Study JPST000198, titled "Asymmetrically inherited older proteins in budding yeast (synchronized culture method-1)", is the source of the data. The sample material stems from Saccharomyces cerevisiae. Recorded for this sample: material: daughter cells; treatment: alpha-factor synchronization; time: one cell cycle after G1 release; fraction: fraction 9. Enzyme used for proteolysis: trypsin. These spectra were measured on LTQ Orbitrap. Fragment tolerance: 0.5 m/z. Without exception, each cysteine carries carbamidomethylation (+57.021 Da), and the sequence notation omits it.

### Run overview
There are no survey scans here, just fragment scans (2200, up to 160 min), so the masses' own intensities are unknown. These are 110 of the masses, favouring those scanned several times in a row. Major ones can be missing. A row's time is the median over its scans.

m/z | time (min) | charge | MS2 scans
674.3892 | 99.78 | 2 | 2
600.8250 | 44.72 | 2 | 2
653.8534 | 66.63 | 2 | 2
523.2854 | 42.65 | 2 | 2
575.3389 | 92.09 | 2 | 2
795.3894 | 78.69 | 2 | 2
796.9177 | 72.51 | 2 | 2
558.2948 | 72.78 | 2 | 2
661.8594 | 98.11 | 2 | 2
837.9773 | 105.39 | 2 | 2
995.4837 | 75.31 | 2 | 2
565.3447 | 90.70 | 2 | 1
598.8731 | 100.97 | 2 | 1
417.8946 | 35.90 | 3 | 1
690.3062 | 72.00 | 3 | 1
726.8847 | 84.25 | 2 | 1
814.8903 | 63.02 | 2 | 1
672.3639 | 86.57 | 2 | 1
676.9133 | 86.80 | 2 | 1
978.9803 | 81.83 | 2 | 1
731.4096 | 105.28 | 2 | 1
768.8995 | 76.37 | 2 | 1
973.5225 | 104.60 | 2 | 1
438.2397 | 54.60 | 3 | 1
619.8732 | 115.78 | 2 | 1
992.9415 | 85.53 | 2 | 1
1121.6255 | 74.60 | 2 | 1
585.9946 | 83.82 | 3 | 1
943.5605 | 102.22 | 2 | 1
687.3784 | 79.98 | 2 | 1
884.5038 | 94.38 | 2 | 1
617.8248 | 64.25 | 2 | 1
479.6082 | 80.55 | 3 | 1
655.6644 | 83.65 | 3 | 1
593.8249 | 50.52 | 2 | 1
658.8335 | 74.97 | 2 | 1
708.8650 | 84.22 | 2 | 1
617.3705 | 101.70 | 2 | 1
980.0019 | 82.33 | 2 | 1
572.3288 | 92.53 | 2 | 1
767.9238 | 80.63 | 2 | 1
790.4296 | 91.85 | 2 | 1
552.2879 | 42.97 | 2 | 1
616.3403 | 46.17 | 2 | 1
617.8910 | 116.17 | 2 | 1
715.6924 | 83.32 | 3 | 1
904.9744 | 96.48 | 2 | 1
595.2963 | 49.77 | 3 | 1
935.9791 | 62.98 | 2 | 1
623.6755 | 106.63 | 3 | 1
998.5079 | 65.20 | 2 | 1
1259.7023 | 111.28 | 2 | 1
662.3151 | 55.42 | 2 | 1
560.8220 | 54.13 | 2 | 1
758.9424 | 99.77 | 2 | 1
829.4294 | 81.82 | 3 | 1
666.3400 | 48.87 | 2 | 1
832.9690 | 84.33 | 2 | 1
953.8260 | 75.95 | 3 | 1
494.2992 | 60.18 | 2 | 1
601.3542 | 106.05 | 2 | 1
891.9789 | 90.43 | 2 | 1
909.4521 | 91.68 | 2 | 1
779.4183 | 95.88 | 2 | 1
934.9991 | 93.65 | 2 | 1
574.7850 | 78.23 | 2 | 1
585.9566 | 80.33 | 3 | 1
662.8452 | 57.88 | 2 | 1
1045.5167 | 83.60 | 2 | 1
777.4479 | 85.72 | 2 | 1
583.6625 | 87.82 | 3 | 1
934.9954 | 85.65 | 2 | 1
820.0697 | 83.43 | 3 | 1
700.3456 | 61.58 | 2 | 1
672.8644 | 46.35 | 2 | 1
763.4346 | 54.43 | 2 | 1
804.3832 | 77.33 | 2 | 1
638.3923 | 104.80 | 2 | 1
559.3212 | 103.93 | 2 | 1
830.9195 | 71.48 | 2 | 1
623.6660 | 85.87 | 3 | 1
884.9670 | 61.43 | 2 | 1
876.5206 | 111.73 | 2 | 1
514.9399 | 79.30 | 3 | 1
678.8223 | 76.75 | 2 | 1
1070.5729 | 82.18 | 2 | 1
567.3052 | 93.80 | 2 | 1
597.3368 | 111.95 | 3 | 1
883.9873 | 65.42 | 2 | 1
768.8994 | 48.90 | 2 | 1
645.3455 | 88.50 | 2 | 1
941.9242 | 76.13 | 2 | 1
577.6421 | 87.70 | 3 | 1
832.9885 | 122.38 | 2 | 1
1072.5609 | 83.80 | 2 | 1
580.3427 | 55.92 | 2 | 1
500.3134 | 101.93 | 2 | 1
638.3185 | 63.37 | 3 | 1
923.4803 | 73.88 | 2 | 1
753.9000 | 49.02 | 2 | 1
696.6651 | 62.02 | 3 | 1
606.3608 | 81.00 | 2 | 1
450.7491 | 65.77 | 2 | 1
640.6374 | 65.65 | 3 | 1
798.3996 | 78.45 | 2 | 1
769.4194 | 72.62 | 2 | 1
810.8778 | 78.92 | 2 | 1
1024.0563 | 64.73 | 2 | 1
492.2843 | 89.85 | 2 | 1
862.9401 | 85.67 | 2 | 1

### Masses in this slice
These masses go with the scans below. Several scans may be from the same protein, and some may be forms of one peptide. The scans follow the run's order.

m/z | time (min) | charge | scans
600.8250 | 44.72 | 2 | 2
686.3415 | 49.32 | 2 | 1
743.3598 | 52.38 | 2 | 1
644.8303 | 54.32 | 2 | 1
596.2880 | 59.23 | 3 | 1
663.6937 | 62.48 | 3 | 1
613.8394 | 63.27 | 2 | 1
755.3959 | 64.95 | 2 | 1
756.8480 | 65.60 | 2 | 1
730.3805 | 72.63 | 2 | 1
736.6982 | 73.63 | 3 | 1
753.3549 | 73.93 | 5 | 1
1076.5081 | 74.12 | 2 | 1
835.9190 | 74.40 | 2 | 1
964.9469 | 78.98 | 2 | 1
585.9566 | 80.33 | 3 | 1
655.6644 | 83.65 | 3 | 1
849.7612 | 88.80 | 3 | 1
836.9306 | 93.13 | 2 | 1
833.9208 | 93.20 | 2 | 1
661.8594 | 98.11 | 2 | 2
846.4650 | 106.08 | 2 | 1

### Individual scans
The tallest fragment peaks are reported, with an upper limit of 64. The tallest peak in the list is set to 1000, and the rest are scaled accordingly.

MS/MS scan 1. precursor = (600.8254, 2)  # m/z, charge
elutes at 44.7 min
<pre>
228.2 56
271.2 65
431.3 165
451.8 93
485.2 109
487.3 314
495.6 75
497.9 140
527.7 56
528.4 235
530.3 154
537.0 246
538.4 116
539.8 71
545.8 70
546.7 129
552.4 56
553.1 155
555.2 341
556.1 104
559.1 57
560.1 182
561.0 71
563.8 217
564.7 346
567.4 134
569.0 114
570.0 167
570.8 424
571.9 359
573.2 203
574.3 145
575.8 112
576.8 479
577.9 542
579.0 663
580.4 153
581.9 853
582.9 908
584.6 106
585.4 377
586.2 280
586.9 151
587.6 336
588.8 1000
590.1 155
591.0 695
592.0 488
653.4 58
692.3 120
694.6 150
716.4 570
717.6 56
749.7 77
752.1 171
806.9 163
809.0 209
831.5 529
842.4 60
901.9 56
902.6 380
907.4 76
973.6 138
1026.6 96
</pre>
Fragment ions: y3 at 431.3, y4 at 530.3, y6 at 716.4, y7 at 831.5, y8 at 902.6, y8(2+) at 451.8, y9 at 973.6, y9(2+) at 487.3, y10(2+) at 537.0, b3 at 228.2, b6 at 485.2, b10 at 907.4, b8-H2O at 653.4, a4 at 271.2, y6 iso1 at 717.6
Peptide call: GAVAADGEVHLR(+6.02) [very strong, 99%]
Source protein: Choline transporter (HNM1, P19807)

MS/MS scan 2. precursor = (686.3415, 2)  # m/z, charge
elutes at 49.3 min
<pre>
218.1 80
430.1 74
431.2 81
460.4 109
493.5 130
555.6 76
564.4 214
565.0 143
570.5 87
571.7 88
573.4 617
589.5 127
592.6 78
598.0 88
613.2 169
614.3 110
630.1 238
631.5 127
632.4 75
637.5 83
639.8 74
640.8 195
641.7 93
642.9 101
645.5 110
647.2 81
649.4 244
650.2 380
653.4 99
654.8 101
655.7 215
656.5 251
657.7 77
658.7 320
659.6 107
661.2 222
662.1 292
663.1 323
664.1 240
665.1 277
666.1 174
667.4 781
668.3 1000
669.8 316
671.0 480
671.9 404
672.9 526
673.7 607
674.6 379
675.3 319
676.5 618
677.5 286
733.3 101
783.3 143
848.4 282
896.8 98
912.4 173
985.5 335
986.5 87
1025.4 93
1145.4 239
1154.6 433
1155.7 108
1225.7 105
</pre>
Fragment ions: y2 at 218.1, y4 at 460.4, y5 at 589.5, y7 at 848.4, y8 at 985.5, y8(2+) at 493.5, y9 at 1145.4, y9(2+) at 573.4, y10(2+) at 630.1, b6 at 783.3, b7 at 912.4, b8 at 1025.4, b9 at 1154.6, b10 at 1225.7, y8 iso1 at 986.5, b9 iso1 at 1155.7
Peptide call: ILCHCVELEAK [very strong, 99%]
Source protein: Importin subunit beta-2 (KAP104, P38217)

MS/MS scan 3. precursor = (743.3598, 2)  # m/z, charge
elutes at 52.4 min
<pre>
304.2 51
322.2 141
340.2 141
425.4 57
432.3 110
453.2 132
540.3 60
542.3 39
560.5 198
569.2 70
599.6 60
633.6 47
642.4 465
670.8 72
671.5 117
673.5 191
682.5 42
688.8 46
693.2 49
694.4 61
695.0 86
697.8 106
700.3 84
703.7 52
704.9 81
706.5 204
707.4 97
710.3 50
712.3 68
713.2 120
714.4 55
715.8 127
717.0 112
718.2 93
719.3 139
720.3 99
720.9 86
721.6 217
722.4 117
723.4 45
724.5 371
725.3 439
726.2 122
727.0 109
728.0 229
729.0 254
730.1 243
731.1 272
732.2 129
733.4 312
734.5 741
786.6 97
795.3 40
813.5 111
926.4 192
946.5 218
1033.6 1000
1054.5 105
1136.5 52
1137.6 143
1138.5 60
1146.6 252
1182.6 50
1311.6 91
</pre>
Fragment ions: y2 at 304.2, y3 at 432.3, y5 at 673.5, y6 at 786.6, y7 at 946.5, y8 at 1033.6, y9 at 1146.6, y10(2+) at 642.4, b3 at 340.2, b4 at 453.2, b5 at 540.3, b6 at 700.3, b7 at 813.5, b8 at 926.4, b9 at 1054.5, b10 at 1182.6, b11 at 1311.6, y4-H2O at 542.3, b3-H2O at 322.2, b6-H2O at 682.5, b7-H2O at 795.3, a4 at 425.4, p-H2O(2+) at 734.5
Peptide call: SDHISCIIQQER [very strong, 99%]
Source protein: Folic acid synthesis protein FOL1 (FOL1, P53848)

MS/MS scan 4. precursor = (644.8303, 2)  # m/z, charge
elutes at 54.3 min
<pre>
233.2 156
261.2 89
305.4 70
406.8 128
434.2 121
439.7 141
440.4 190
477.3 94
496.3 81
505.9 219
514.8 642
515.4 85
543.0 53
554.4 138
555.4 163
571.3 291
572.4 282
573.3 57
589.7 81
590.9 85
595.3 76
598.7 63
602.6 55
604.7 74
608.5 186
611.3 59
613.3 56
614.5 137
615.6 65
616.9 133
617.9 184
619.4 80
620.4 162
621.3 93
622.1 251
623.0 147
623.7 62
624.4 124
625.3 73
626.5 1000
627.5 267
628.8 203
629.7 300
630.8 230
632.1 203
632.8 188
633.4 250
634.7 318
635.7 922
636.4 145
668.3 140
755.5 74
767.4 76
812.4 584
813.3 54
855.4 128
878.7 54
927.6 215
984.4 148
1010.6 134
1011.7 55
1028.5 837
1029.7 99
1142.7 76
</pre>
Fragment ions: y3 at 305.4, y4 at 434.2, y5 at 571.3, y7 at 755.5, y8 at 812.4, y8(2+) at 406.8, y10 at 1028.5, y10(2+) at 514.8, b2 at 261.2, b4 at 477.3, b8 at 855.4, b9 at 984.4, b11 at 1142.7, a2 at 233.2, p-H2O(2+) at 635.7, y8 iso1 at 813.3
Peptide call: FITDGLAHESAK [very strong, 99%]
Source protein: Suppressor of yeast profilin deletion (SYP1, P25623)

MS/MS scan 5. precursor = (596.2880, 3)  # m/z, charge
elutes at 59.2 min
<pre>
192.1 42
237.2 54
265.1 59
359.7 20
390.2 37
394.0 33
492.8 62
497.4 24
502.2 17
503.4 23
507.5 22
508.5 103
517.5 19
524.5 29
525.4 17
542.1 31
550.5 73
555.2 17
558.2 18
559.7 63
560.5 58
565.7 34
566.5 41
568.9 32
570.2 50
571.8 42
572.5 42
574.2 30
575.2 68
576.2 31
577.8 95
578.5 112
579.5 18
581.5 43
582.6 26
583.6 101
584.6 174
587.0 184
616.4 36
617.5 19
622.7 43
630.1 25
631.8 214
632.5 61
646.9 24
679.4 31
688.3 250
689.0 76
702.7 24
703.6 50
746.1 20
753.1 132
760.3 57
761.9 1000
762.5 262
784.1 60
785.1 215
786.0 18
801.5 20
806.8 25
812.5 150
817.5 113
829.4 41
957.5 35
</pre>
Fragment ions: y8(2+) at 492.8, y9(2+) at 550.5, y10(2+) at 631.8, y12(2+) at 761.9, y12(3+) at 508.5, y13(2+) at 812.5, b2 at 265.1, y12-H2O(2+) at 753.1, a2 at 237.2, b5 or y11(2+) at 688.3
Peptide call: YTFIYDHEGTELHR(+6.02) [very strong, 99%]
Source protein: U3 small nucleolar RNA-associated protein 7 (UTP7, P40055)

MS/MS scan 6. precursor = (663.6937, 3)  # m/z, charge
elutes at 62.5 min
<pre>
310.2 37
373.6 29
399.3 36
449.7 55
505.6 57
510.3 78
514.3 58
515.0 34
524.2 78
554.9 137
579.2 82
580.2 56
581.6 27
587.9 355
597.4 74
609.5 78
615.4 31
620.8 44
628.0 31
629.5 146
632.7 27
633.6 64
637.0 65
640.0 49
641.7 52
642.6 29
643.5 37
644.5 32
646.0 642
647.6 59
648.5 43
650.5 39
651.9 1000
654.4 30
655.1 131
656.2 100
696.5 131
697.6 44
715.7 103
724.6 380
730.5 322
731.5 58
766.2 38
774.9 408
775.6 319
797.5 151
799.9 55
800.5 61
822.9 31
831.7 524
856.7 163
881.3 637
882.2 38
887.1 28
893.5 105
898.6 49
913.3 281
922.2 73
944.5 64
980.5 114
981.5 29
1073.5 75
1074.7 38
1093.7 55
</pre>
Fragment ions: y4 at 510.3, y5 at 609.5, y6 at 696.5, y7 at 797.5, y8 at 898.6, y13(2+) at 724.6, y14(2+) at 774.9, y15(2+) at 831.7, y15(3+) at 554.9, y16(2+) at 881.3, y13-H2O(2+) at 715.7, b3-H2O at 310.2, b16-H2O(2+) at 856.7, b17-H2O(2+) at 913.3, y16(3+) or b11-H2O(2+) at 587.9, y6 iso1 at 697.6
Peptide call: EVVLTHPADETTSVHILK [very strong, 99%]
Source protein: Glucose-6-phosphate 1-epimerase (YMR099C, Q03161)

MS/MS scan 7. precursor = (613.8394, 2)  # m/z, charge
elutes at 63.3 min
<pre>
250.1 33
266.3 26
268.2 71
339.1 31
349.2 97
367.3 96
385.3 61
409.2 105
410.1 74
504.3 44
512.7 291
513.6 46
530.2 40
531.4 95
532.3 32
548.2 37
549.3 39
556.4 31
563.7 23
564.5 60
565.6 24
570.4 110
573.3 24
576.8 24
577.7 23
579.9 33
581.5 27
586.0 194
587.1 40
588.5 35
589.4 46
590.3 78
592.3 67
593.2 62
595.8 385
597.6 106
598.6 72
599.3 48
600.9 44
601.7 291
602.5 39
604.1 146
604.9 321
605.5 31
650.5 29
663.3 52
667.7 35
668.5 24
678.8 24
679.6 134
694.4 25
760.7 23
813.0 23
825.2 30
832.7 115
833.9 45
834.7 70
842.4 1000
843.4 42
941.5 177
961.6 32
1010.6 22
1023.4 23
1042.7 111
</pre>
Fragment ions: y2 at 266.3, y5 at 564.5, y6 at 679.6, y7 at 842.4, y8 at 941.5, y9 at 1042.7, y10(2+) at 570.4, b4 at 385.3, b5 at 548.2, b6 at 663.3, b9 at 961.6, b3-H2O at 268.2, b4-H2O at 367.3, b5-H2O at 530.2, p-H2O(2+) at 604.9, y5 iso1 at 565.6, y7 iso1 at 843.4
Peptide call: SPTVYDNAILK(+6.02) [very strong, 99%]
Source protein: Phosphoribosylformylglycinamidine synthase (ADE6, P38972)

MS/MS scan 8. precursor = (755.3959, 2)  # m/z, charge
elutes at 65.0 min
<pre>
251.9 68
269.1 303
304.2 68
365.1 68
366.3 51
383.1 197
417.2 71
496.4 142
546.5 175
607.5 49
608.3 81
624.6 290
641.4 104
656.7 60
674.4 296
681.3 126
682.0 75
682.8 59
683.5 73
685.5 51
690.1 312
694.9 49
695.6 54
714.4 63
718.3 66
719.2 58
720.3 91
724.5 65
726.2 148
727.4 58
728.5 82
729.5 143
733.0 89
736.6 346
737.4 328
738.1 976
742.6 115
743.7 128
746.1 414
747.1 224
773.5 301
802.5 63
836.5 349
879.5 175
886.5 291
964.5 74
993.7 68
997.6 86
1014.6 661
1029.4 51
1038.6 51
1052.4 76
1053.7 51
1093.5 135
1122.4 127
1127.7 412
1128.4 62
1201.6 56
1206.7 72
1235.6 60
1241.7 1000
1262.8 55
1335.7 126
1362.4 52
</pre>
Fragment ions: y2 at 304.2, y3 at 417.2, y4 at 546.5, y5 at 674.4, y6 at 773.5, y7 at 886.5, y8 at 1014.6, y9 at 1127.7, y10 at 1241.7, y11(2+) at 690.1, b2 at 269.1, b3 at 383.1, b4 at 496.4, b5 at 624.6, b7 at 836.5, b8 at 964.5, b9 at 1093.5, b10 at 1206.7, b11 at 1335.7, y8-NH3 at 997.6, b3-H2O at 365.1, b6-NH3 at 720.3, p-H2O(2+) at 746.1
Peptide call: MHNIQLVQEIER [very strong, 99%]
Source protein: GTP cyclohydrolase 1 (FOL2, P51601)

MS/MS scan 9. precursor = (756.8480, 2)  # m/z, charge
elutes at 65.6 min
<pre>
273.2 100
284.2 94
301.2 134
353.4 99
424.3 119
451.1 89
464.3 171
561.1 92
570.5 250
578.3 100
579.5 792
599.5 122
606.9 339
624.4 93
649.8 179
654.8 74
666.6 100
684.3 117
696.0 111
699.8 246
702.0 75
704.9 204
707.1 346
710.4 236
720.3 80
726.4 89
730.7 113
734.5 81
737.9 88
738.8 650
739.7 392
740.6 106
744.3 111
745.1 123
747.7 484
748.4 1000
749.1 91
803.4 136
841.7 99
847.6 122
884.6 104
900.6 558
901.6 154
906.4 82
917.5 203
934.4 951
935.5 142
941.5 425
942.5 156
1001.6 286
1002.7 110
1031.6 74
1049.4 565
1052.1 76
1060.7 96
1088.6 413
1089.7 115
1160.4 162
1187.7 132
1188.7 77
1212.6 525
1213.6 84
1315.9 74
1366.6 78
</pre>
Fragment ions: y3 at 353.4, y5 at 579.5, y6 at 710.4, y7 at 847.6, y7(2+) at 424.3, y9 at 1049.4, y10 at 1212.6, y10(2+) at 606.9, y11(2+) at 699.8, b2 at 301.2, b3 at 464.3, b6 at 803.4, b9 at 1160.4, b10(2+) at 624.4, b2-NH3 at 284.2, b4-H2O at 561.1, a2 at 273.2, b7-NH3 or y8-NH3 at 917.5, y8 or b7 at 934.4, p-H2O(2+) at 747.7, y10 iso1 at 1213.6
Peptide call: NWYDSHMPESLK(+6.02) [very strong, 99%]
Source protein: Phosphomevalonate kinase (ERG8, P24521)

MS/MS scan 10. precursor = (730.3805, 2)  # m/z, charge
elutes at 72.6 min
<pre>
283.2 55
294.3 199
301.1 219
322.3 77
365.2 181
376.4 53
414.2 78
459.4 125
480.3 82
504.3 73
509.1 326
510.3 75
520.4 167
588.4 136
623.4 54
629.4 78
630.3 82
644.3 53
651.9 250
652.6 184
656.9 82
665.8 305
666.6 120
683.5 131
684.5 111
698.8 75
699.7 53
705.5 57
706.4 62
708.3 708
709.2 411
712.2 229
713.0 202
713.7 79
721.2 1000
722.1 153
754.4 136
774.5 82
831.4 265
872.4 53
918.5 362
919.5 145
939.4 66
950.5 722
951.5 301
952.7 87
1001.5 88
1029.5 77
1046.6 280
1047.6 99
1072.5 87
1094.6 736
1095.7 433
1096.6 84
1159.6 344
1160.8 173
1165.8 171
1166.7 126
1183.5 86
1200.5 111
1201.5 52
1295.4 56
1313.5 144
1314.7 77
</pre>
Fragment ions: y4 at 459.4, y5 at 588.4, y6 at 774.5, y7 at 831.4, y8 at 918.5, y9 at 1046.6, y10 at 1159.6, y11(2+) at 630.3, b3 at 301.1, b4 at 414.2, b6 at 629.4, b8 at 872.4, b9 at 1001.5, b10 at 1072.5, b11 at 1200.5, b12 at 1313.5, y9-NH3 at 1029.5, b3-H2O at 283.2, b11-NH3 at 1183.5, p-H2O(2+) at 721.2, y8 iso1 at 919.5, y9 iso1 at 1047.6, y10 iso1 at 1160.8, b11 iso1 at 1201.5, b12 iso1 at 1314.7
Peptide call: NSVLQSGWEAQIK [very strong, 99%]
Source protein: AMP deaminase (AMD1, P15274)

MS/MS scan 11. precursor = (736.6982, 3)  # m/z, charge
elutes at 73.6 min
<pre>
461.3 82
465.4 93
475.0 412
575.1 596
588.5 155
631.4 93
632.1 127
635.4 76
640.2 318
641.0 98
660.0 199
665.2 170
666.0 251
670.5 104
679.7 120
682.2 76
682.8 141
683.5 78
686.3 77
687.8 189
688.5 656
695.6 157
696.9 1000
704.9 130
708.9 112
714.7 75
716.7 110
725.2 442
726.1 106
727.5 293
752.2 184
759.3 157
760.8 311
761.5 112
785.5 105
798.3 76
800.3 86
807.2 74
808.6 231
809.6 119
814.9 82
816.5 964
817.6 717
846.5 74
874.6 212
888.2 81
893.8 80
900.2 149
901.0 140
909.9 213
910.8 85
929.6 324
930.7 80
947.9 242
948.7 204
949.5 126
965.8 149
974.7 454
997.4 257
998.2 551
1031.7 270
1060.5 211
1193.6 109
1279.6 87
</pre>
Fragment ions: y4 at 461.3, y16(2+) at 909.9, b13(2+) at 760.8, b15(2+) at 874.6, b17(2+) at 974.7, y6 or y12(2+) at 688.5
Peptide call: FNENLQSTIENTENITVNK [weak, 60%]
Source protein: F-box protein YDR131C (YDR131C, Q03899), if the peptide is right

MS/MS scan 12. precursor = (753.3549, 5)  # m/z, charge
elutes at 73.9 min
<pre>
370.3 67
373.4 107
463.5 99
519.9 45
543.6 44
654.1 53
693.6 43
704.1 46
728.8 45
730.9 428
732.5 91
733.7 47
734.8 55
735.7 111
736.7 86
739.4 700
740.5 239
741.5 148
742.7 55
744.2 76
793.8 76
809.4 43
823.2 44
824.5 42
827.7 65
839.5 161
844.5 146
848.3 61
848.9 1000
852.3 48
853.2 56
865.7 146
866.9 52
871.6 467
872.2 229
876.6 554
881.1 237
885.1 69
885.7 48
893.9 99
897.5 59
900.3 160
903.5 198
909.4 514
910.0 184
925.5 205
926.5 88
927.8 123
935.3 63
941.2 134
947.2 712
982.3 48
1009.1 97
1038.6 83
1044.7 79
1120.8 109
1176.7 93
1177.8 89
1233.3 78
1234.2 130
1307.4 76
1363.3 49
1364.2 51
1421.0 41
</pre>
Fragment ions: y6 at 739.4, y6(2+) at 370.3, y7 at 925.5, y7(2+) at 463.5, y8 at 1038.6, y8(2+) at 519.9, y15(2+) at 885.1, y22(3+) at 839.5, y23(3+) at 893.9, b3 at 373.4, b11(2+) at 693.6, b23(3+) at 871.6, b24(2+) at 1363.3, b24(3+) at 909.4, b25(3+) at 947.2, y6 iso1 at 740.5, y7 iso1 at 926.5
Peptide call: DKEPYSTYTYHSPRPGDDSTQEGILWPVHCVK [very strong, 99%]
Source protein: Nicotinamidase (PNC1, P53184)

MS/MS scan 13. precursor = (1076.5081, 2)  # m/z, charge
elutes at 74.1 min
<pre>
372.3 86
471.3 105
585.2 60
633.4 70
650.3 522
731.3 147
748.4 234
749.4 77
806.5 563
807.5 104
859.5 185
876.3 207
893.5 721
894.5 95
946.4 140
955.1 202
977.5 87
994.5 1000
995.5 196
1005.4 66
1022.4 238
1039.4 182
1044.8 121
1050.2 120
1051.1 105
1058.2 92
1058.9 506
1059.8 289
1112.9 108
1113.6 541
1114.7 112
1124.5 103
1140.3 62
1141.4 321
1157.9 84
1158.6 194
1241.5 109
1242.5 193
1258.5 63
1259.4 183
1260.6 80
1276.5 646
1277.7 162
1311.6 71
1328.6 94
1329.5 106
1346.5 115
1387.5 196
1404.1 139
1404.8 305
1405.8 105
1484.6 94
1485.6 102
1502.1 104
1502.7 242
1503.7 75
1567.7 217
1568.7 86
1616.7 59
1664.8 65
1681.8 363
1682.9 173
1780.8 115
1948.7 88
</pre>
Fragment ions: y11 at 1113.6, y12 at 1276.5, y13 at 1404.8, y14 at 1567.7, y15 at 1681.8, y16 at 1780.8, y17(2+) at 955.1, b3 at 372.3, b4 at 471.3, b5 at 585.2, b6 at 748.4, b7 at 876.3, b8 at 1039.4, y12-H2O at 1258.5, y15-NH3 at 1664.8, b6-NH3 at 731.3, b8-NH3 at 1022.4, a9 at 1124.5, b6 iso1 at 749.4, y11 iso1 at 1114.7, y12 iso1 at 1277.7, y13 iso1 at 1405.8, y14 iso1 at 1568.7, y15 iso1 at 1682.9
Peptide call: NEQVNYQYLTSGVNNSMGK(+6.02) [strong, 90%]
Source protein: NET1-associated nuclear protein 1 (NAN1, Q02931)

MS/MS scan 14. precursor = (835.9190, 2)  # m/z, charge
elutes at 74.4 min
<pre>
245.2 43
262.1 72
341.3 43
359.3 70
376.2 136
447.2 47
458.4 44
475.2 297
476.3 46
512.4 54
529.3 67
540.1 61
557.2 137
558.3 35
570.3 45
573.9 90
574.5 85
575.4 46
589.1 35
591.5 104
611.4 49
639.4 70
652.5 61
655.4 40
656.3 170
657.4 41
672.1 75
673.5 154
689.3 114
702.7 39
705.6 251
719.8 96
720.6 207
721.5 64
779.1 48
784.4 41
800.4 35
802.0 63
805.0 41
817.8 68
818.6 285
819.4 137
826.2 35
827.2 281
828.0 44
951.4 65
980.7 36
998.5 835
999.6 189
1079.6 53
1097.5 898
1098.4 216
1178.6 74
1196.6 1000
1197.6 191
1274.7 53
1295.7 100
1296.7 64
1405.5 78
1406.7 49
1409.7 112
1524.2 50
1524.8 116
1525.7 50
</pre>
Fragment ions: y5 at 591.5, y6 at 720.6, y8 at 998.5, y9 at 1097.5, y10 at 1196.6, y11 at 1295.7, y12 at 1409.7, y12(2+) at 705.6, y13(2+) at 779.1, b2 at 262.1, b3 at 376.2, b4 at 475.2, b6 at 673.5, b8 at 951.4, b11 at 1274.7, b12 at 1405.5, y9-H2O at 1079.6, y10-H2O at 1178.6, b2-NH3 at 245.2, b3-NH3 at 359.3, b4-NH3 at 458.4, b5-NH3 at 557.2, b6-H2O at 655.4, b6-NH3 at 656.3, a4 at 447.2, b5 or y5-NH3 at 574.5, b7-H2O or y7-NH3 at 818.6, p-H2O(2+) at 827.2, b4 iso1 at 476.3, b5-NH3 iso1 at 558.3, b6-NH3 iso1 at 657.4, y6 iso1 at 721.5, y8 iso1 at 999.6, y9 iso1 at 1098.4, y10 iso1 at 1197.6, y11 iso1 at 1296.7, b12 iso1 at 1406.7
Peptide call: NFNVVVYDEGHMLK(+6.02) [very strong, 99%]
Source protein: ATP-dependent helicase FUN30 (FUN30, P31380)

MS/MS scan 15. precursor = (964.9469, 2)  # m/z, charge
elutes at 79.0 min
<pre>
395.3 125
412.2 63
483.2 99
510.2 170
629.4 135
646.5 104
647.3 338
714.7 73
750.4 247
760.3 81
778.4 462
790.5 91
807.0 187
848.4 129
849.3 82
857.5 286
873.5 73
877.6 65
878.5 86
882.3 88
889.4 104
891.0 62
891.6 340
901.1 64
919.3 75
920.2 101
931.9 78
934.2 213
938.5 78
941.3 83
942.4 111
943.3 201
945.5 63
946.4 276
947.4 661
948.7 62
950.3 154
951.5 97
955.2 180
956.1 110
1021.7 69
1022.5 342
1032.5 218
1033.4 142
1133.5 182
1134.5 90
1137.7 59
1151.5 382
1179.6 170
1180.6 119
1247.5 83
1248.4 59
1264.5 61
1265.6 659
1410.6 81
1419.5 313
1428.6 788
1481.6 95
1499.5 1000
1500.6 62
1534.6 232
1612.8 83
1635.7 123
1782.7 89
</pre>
Fragment ions: y3 at 395.3, y4 at 510.2, y5 at 647.3, y8 at 1022.5, y9 at 1151.5, y10 at 1265.6, y11 at 1428.6, y11(2+) at 714.7, y12 at 1499.5, y13 at 1612.8, y13(2+) at 807.0, y14(2+) at 857.5, b12 at 1419.5, b13 at 1534.6, b14 at 1635.7, b15 at 1782.7, y5-H2O at 629.4, y7-H2O at 873.5, y10-H2O at 1247.5, y11-H2O at 1410.6, y12-H2O at 1481.6, y14-H2O(2+) at 848.4, b4-H2O at 412.2, b5-H2O at 483.2, b8-H2O at 889.4, b11-H2O at 1264.5, a7 or y12(2+) at 750.4, b7-H2O or y6-H2O at 760.3, y6 or b7 at 778.4, y7 or b15(2+) at 891.6, b10-H2O or y9-H2O at 1133.5, y12 iso1 at 1500.6
Peptide call: TNTIAYNEMLMHDTFK [very strong, 99%]
Source protein: ER lumen protein-retaining receptor (ERD2, P18414)

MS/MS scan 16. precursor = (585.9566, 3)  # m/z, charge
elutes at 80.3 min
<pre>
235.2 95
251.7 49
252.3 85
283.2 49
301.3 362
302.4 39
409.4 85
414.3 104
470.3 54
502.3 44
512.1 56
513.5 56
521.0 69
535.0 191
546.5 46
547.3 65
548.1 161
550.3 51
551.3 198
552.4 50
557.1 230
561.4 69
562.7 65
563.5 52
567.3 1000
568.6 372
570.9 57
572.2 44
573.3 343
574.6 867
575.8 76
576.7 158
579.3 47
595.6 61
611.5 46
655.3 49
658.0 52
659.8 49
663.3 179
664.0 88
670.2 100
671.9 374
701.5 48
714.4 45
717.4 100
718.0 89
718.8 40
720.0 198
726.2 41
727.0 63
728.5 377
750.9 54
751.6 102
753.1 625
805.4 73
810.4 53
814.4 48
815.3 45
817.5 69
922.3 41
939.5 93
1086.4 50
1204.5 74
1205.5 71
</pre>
Fragment ions: y5 at 557.1, y6 at 670.2, y7 at 817.5, y7(2+) at 409.4, y12(2+) at 717.4, y14(3+) at 548.1, b5 at 567.3, b7 at 810.4, b8 at 939.5, b8(2+) at 470.3, b9 at 1086.4, y13(2+) or b6 at 753.1
Peptide call: NHADEWGEFLHIPGK(+6.02) [very strong, 99%]
Source protein: Dynamin-related protein DNM1 (DNM1, P54861)

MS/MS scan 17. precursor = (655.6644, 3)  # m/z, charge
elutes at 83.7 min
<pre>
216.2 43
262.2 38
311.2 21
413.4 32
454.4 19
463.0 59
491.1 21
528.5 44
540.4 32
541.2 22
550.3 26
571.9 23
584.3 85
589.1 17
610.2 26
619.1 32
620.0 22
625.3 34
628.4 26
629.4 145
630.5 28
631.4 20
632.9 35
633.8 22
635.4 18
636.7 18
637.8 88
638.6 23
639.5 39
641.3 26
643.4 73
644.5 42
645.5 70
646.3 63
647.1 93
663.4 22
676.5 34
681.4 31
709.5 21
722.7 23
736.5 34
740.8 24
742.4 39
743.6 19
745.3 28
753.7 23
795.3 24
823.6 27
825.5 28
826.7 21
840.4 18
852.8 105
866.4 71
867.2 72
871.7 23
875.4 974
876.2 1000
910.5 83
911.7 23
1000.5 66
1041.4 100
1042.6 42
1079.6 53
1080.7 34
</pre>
Fragment ions: y2 at 262.2, y6 at 676.5, y7 at 823.6, y8 at 910.5, y9 at 1041.4, y11(2+) at 639.5, y15(2+) at 875.4, y15(3+) at 584.3, b2 at 216.2, b7 at 825.5, b8(2+) at 463.0, b9(2+) at 528.5, b10(2+) at 571.9, b11(2+) at 645.5, b15(2+) at 852.8, y9 iso1 at 1042.6
Peptide call: SKPFIDHVMSFSIVDDK [very strong, 99%]
Source protein: Ribosome biogenesis protein BRX1 (BRX1, Q08235)

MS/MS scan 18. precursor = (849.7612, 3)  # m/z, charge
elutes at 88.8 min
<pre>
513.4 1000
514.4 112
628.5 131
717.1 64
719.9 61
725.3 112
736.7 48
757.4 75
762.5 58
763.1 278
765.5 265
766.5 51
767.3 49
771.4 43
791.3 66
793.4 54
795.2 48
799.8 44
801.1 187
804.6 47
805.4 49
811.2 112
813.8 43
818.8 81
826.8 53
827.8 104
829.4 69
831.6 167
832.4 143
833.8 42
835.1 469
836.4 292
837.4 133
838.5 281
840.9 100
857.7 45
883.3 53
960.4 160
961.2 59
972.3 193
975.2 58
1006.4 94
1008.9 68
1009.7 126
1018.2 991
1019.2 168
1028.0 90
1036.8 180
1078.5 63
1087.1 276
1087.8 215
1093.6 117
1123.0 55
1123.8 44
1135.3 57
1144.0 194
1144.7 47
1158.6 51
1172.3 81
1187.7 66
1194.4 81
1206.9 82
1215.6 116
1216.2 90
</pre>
Fragment ions: y4 at 513.4, y5 at 628.5, y6 at 765.5, y7 at 836.4, y9 at 1006.4, y10 at 1093.6, y13(2+) at 719.9, y14(2+) at 793.4, y15(2+) at 857.7, y17(2+) at 972.3, y18(2+) at 1036.8, y19(2+) at 1087.1, y19(3+) at 725.3, y20(2+) at 1144.0, y21(3+) at 801.1, b13(2+) at 771.4, b17(2+) at 960.4, b18(2+) at 1018.2, b20(2+) at 1123.0, y4 iso1 at 514.4, y6 iso1 at 766.5, y7 iso1 at 837.4
Peptide call: FNLTENDKFTMLSGIAHDPIQR [very strong, 99%]
Source protein: L-2-aminoadipate reductase (LYS2, P07702)

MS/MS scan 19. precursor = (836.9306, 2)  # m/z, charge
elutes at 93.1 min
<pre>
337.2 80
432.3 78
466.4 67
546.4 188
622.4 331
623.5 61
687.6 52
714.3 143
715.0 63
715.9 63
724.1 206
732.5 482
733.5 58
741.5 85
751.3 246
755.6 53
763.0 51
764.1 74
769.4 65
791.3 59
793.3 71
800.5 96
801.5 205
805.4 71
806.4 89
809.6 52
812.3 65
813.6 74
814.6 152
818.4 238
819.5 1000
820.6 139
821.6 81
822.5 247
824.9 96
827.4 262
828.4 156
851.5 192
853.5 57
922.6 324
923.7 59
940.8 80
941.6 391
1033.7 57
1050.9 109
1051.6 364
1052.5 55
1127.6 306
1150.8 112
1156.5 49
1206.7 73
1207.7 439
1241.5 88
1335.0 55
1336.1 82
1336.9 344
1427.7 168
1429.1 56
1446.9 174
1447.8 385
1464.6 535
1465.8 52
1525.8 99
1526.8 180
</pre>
Fragment ions: y6 at 851.5, y7 at 922.6, y8 at 1051.6, y9 at 1150.8, y10 at 1207.7, y11 at 1336.9, y12 at 1464.6, y13(2+) at 801.5, b3 at 337.2, b4 at 466.4, b6 at 622.4, b7 at 751.3, b8 at 822.5, y8-H2O at 1033.7, y12-NH3 at 1447.8, y12-H2O(2+) at 724.1, b8-NH3 at 805.4, b6 iso1 at 623.5, y7 iso1 at 923.7, y8 iso1 at 1052.5, y12 iso1 at 1465.8
Peptide call: AHQEGVEALWNWVK(+6.02) [very strong, 99%]
Source protein: Aminopeptidase 2, mitochondrial (APE2, P32454)

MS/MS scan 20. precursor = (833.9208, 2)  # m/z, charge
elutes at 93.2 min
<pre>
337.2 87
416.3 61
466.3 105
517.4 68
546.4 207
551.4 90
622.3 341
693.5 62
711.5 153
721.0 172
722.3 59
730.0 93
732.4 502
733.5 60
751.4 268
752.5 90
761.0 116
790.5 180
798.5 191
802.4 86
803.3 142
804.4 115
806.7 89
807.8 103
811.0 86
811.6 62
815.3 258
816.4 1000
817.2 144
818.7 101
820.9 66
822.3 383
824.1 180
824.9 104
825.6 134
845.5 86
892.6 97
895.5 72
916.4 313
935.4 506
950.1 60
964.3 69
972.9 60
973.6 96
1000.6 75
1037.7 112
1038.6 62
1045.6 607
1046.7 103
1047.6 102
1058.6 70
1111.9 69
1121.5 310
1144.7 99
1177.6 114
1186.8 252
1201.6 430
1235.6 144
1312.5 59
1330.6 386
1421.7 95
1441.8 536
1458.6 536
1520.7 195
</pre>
Compared with scan 19, this peptide measures about 6.02 Da lighter. Recurring here: that scan's b3, b4, b6, b7 and b8. Moved by the same mass: that scan's y6 to 845.5, y7 to 916.4, y8 to 1045.6, y9 to 1144.7, y10 to 1201.6.
Fragment ions: y4 at 546.4, y5 at 732.4, y6 at 845.5, y7 at 916.4, y8 at 1045.6, y9 at 1144.7, y10 at 1201.6, y11 at 1330.6, y12 at 1458.6, y12(2+) at 730.0, y13(2+) at 798.5, b3 at 337.2, b4 at 466.3, b6 at 622.3, b7 at 751.4, b8 at 822.3, b9 at 935.4, b10 at 1121.5, b11 at 1235.6, b12 at 1421.7, b12(2+) at 711.5, b13 at 1520.7, b13(2+) at 761.0, y11-H2O at 1312.5, y12-H2O(2+) at 721.0, y5 iso1 at 733.5, b7 iso1 at 752.5, y8 iso1 at 1046.7
Peptide call: AHQEGVEALWNWVK [very strong, 99%]
Source protein: Aminopeptidase 2, mitochondrial (APE2, P32454)

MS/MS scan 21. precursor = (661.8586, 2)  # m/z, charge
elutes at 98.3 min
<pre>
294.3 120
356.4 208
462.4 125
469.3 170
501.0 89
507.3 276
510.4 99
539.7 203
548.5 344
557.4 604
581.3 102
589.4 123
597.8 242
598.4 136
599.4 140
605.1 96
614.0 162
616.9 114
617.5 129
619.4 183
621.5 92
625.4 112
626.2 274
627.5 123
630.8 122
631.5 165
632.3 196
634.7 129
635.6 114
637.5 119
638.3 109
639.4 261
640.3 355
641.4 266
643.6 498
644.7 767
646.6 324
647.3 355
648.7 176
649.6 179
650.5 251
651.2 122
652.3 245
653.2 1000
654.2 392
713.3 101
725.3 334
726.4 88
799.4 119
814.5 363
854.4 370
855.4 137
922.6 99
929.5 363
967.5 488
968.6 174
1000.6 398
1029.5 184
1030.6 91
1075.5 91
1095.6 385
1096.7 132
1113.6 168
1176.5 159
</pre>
Fragment ions: y2 at 294.3, y4 at 507.3, y6 at 725.3, y7 at 854.4, y8 at 967.5, y9 at 1095.6, y9(2+) at 548.5, b4 at 469.3, b5 at 598.4, b9 at 1029.5, b10 at 1176.5, b5-NH3 at 581.3, b6-NH3 at 652.3, b7-NH3 at 799.4, p-H2O(2+) at 653.2, y6 iso1 at 726.4, y7 iso1 at 855.4, y8 iso1 at 968.6, b9 iso1 at 1030.6, y9 iso1 at 1096.7
Peptide call: NLQLEAFNVFK [very strong, 99%]
Source protein: Protein HYM1 (HYM1, P32464)

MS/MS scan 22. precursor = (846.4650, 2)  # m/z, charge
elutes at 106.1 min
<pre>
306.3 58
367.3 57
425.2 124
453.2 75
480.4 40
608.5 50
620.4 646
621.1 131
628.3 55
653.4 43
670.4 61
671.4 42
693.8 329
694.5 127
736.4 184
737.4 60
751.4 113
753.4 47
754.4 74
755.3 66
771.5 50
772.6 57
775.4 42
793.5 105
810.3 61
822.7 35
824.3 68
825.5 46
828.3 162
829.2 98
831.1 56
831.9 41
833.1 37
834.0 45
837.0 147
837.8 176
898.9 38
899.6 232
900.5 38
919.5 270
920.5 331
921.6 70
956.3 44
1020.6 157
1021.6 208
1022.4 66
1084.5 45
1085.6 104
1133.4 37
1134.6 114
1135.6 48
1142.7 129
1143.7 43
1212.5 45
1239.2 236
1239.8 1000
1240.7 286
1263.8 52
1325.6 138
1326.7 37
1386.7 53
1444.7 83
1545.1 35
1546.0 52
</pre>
Fragment ions: -
Peptide call: not identified

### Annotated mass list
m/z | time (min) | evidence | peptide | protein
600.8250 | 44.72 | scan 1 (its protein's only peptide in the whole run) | GAVAADGEVHLR(+6.02) | HNM1 (rests on one peptide)
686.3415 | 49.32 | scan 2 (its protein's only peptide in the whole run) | ILCHCVELEAK | KAP104 (rests on one peptide)
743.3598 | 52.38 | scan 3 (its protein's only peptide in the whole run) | SDHISCIIQQER | FOL1 (rests on one peptide)
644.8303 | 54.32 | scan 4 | FITDGLAHESAK | SYP1
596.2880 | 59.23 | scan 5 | YTFIYDHEGTELHR(+6.02) | UTP7
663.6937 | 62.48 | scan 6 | EVVLTHPADETTSVHILK | YMR099C
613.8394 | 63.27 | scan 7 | SPTVYDNAILK(+6.02) | ADE6
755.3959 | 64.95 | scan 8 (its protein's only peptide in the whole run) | MHNIQLVQEIER | FOL2 (rests on one peptide)
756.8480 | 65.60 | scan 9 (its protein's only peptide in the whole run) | NWYDSHMPESLK(+6.02) | ERG8 (rests on one peptide)
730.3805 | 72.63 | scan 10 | NSVLQSGWEAQIK | AMD1
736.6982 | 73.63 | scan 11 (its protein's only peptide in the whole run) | FNENLQSTIENTENITVNK (uncertain) | YDR131C, if the peptide is right (rests on one peptide)
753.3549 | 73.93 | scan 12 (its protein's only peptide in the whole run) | DKEPYSTYTYHSPRPGDDSTQEGILWPVHCVK | PNC1 (rests on one peptide)
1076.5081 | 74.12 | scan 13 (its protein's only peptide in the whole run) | NEQVNYQYLTSGVNNSMGK(+6.02) | NAN1 (rests on one peptide)
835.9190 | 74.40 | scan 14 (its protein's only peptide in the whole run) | NFNVVVYDEGHMLK(+6.02) | FUN30 (rests on one peptide)
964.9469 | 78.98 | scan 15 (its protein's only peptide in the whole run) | TNTIAYNEMLMHDTFK | ERD2 (rests on one peptide)
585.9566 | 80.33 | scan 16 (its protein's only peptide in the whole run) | NHADEWGEFLHIPGK(+6.02) | DNM1 (rests on one peptide)
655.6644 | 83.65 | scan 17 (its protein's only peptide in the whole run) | SKPFIDHVMSFSIVDDK | BRX1 (rests on one peptide)
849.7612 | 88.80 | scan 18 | FNLTENDKFTMLSGIAHDPIQR | LYS2
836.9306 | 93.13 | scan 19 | AHQEGVEALWNWVK(+6.02) | APE2
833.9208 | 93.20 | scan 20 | AHQEGVEALWNWVK | APE2
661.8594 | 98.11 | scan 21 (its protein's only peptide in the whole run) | NLQLEAFNVFK | HYM1 (rests on one peptide)
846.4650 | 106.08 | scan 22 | unassigned | -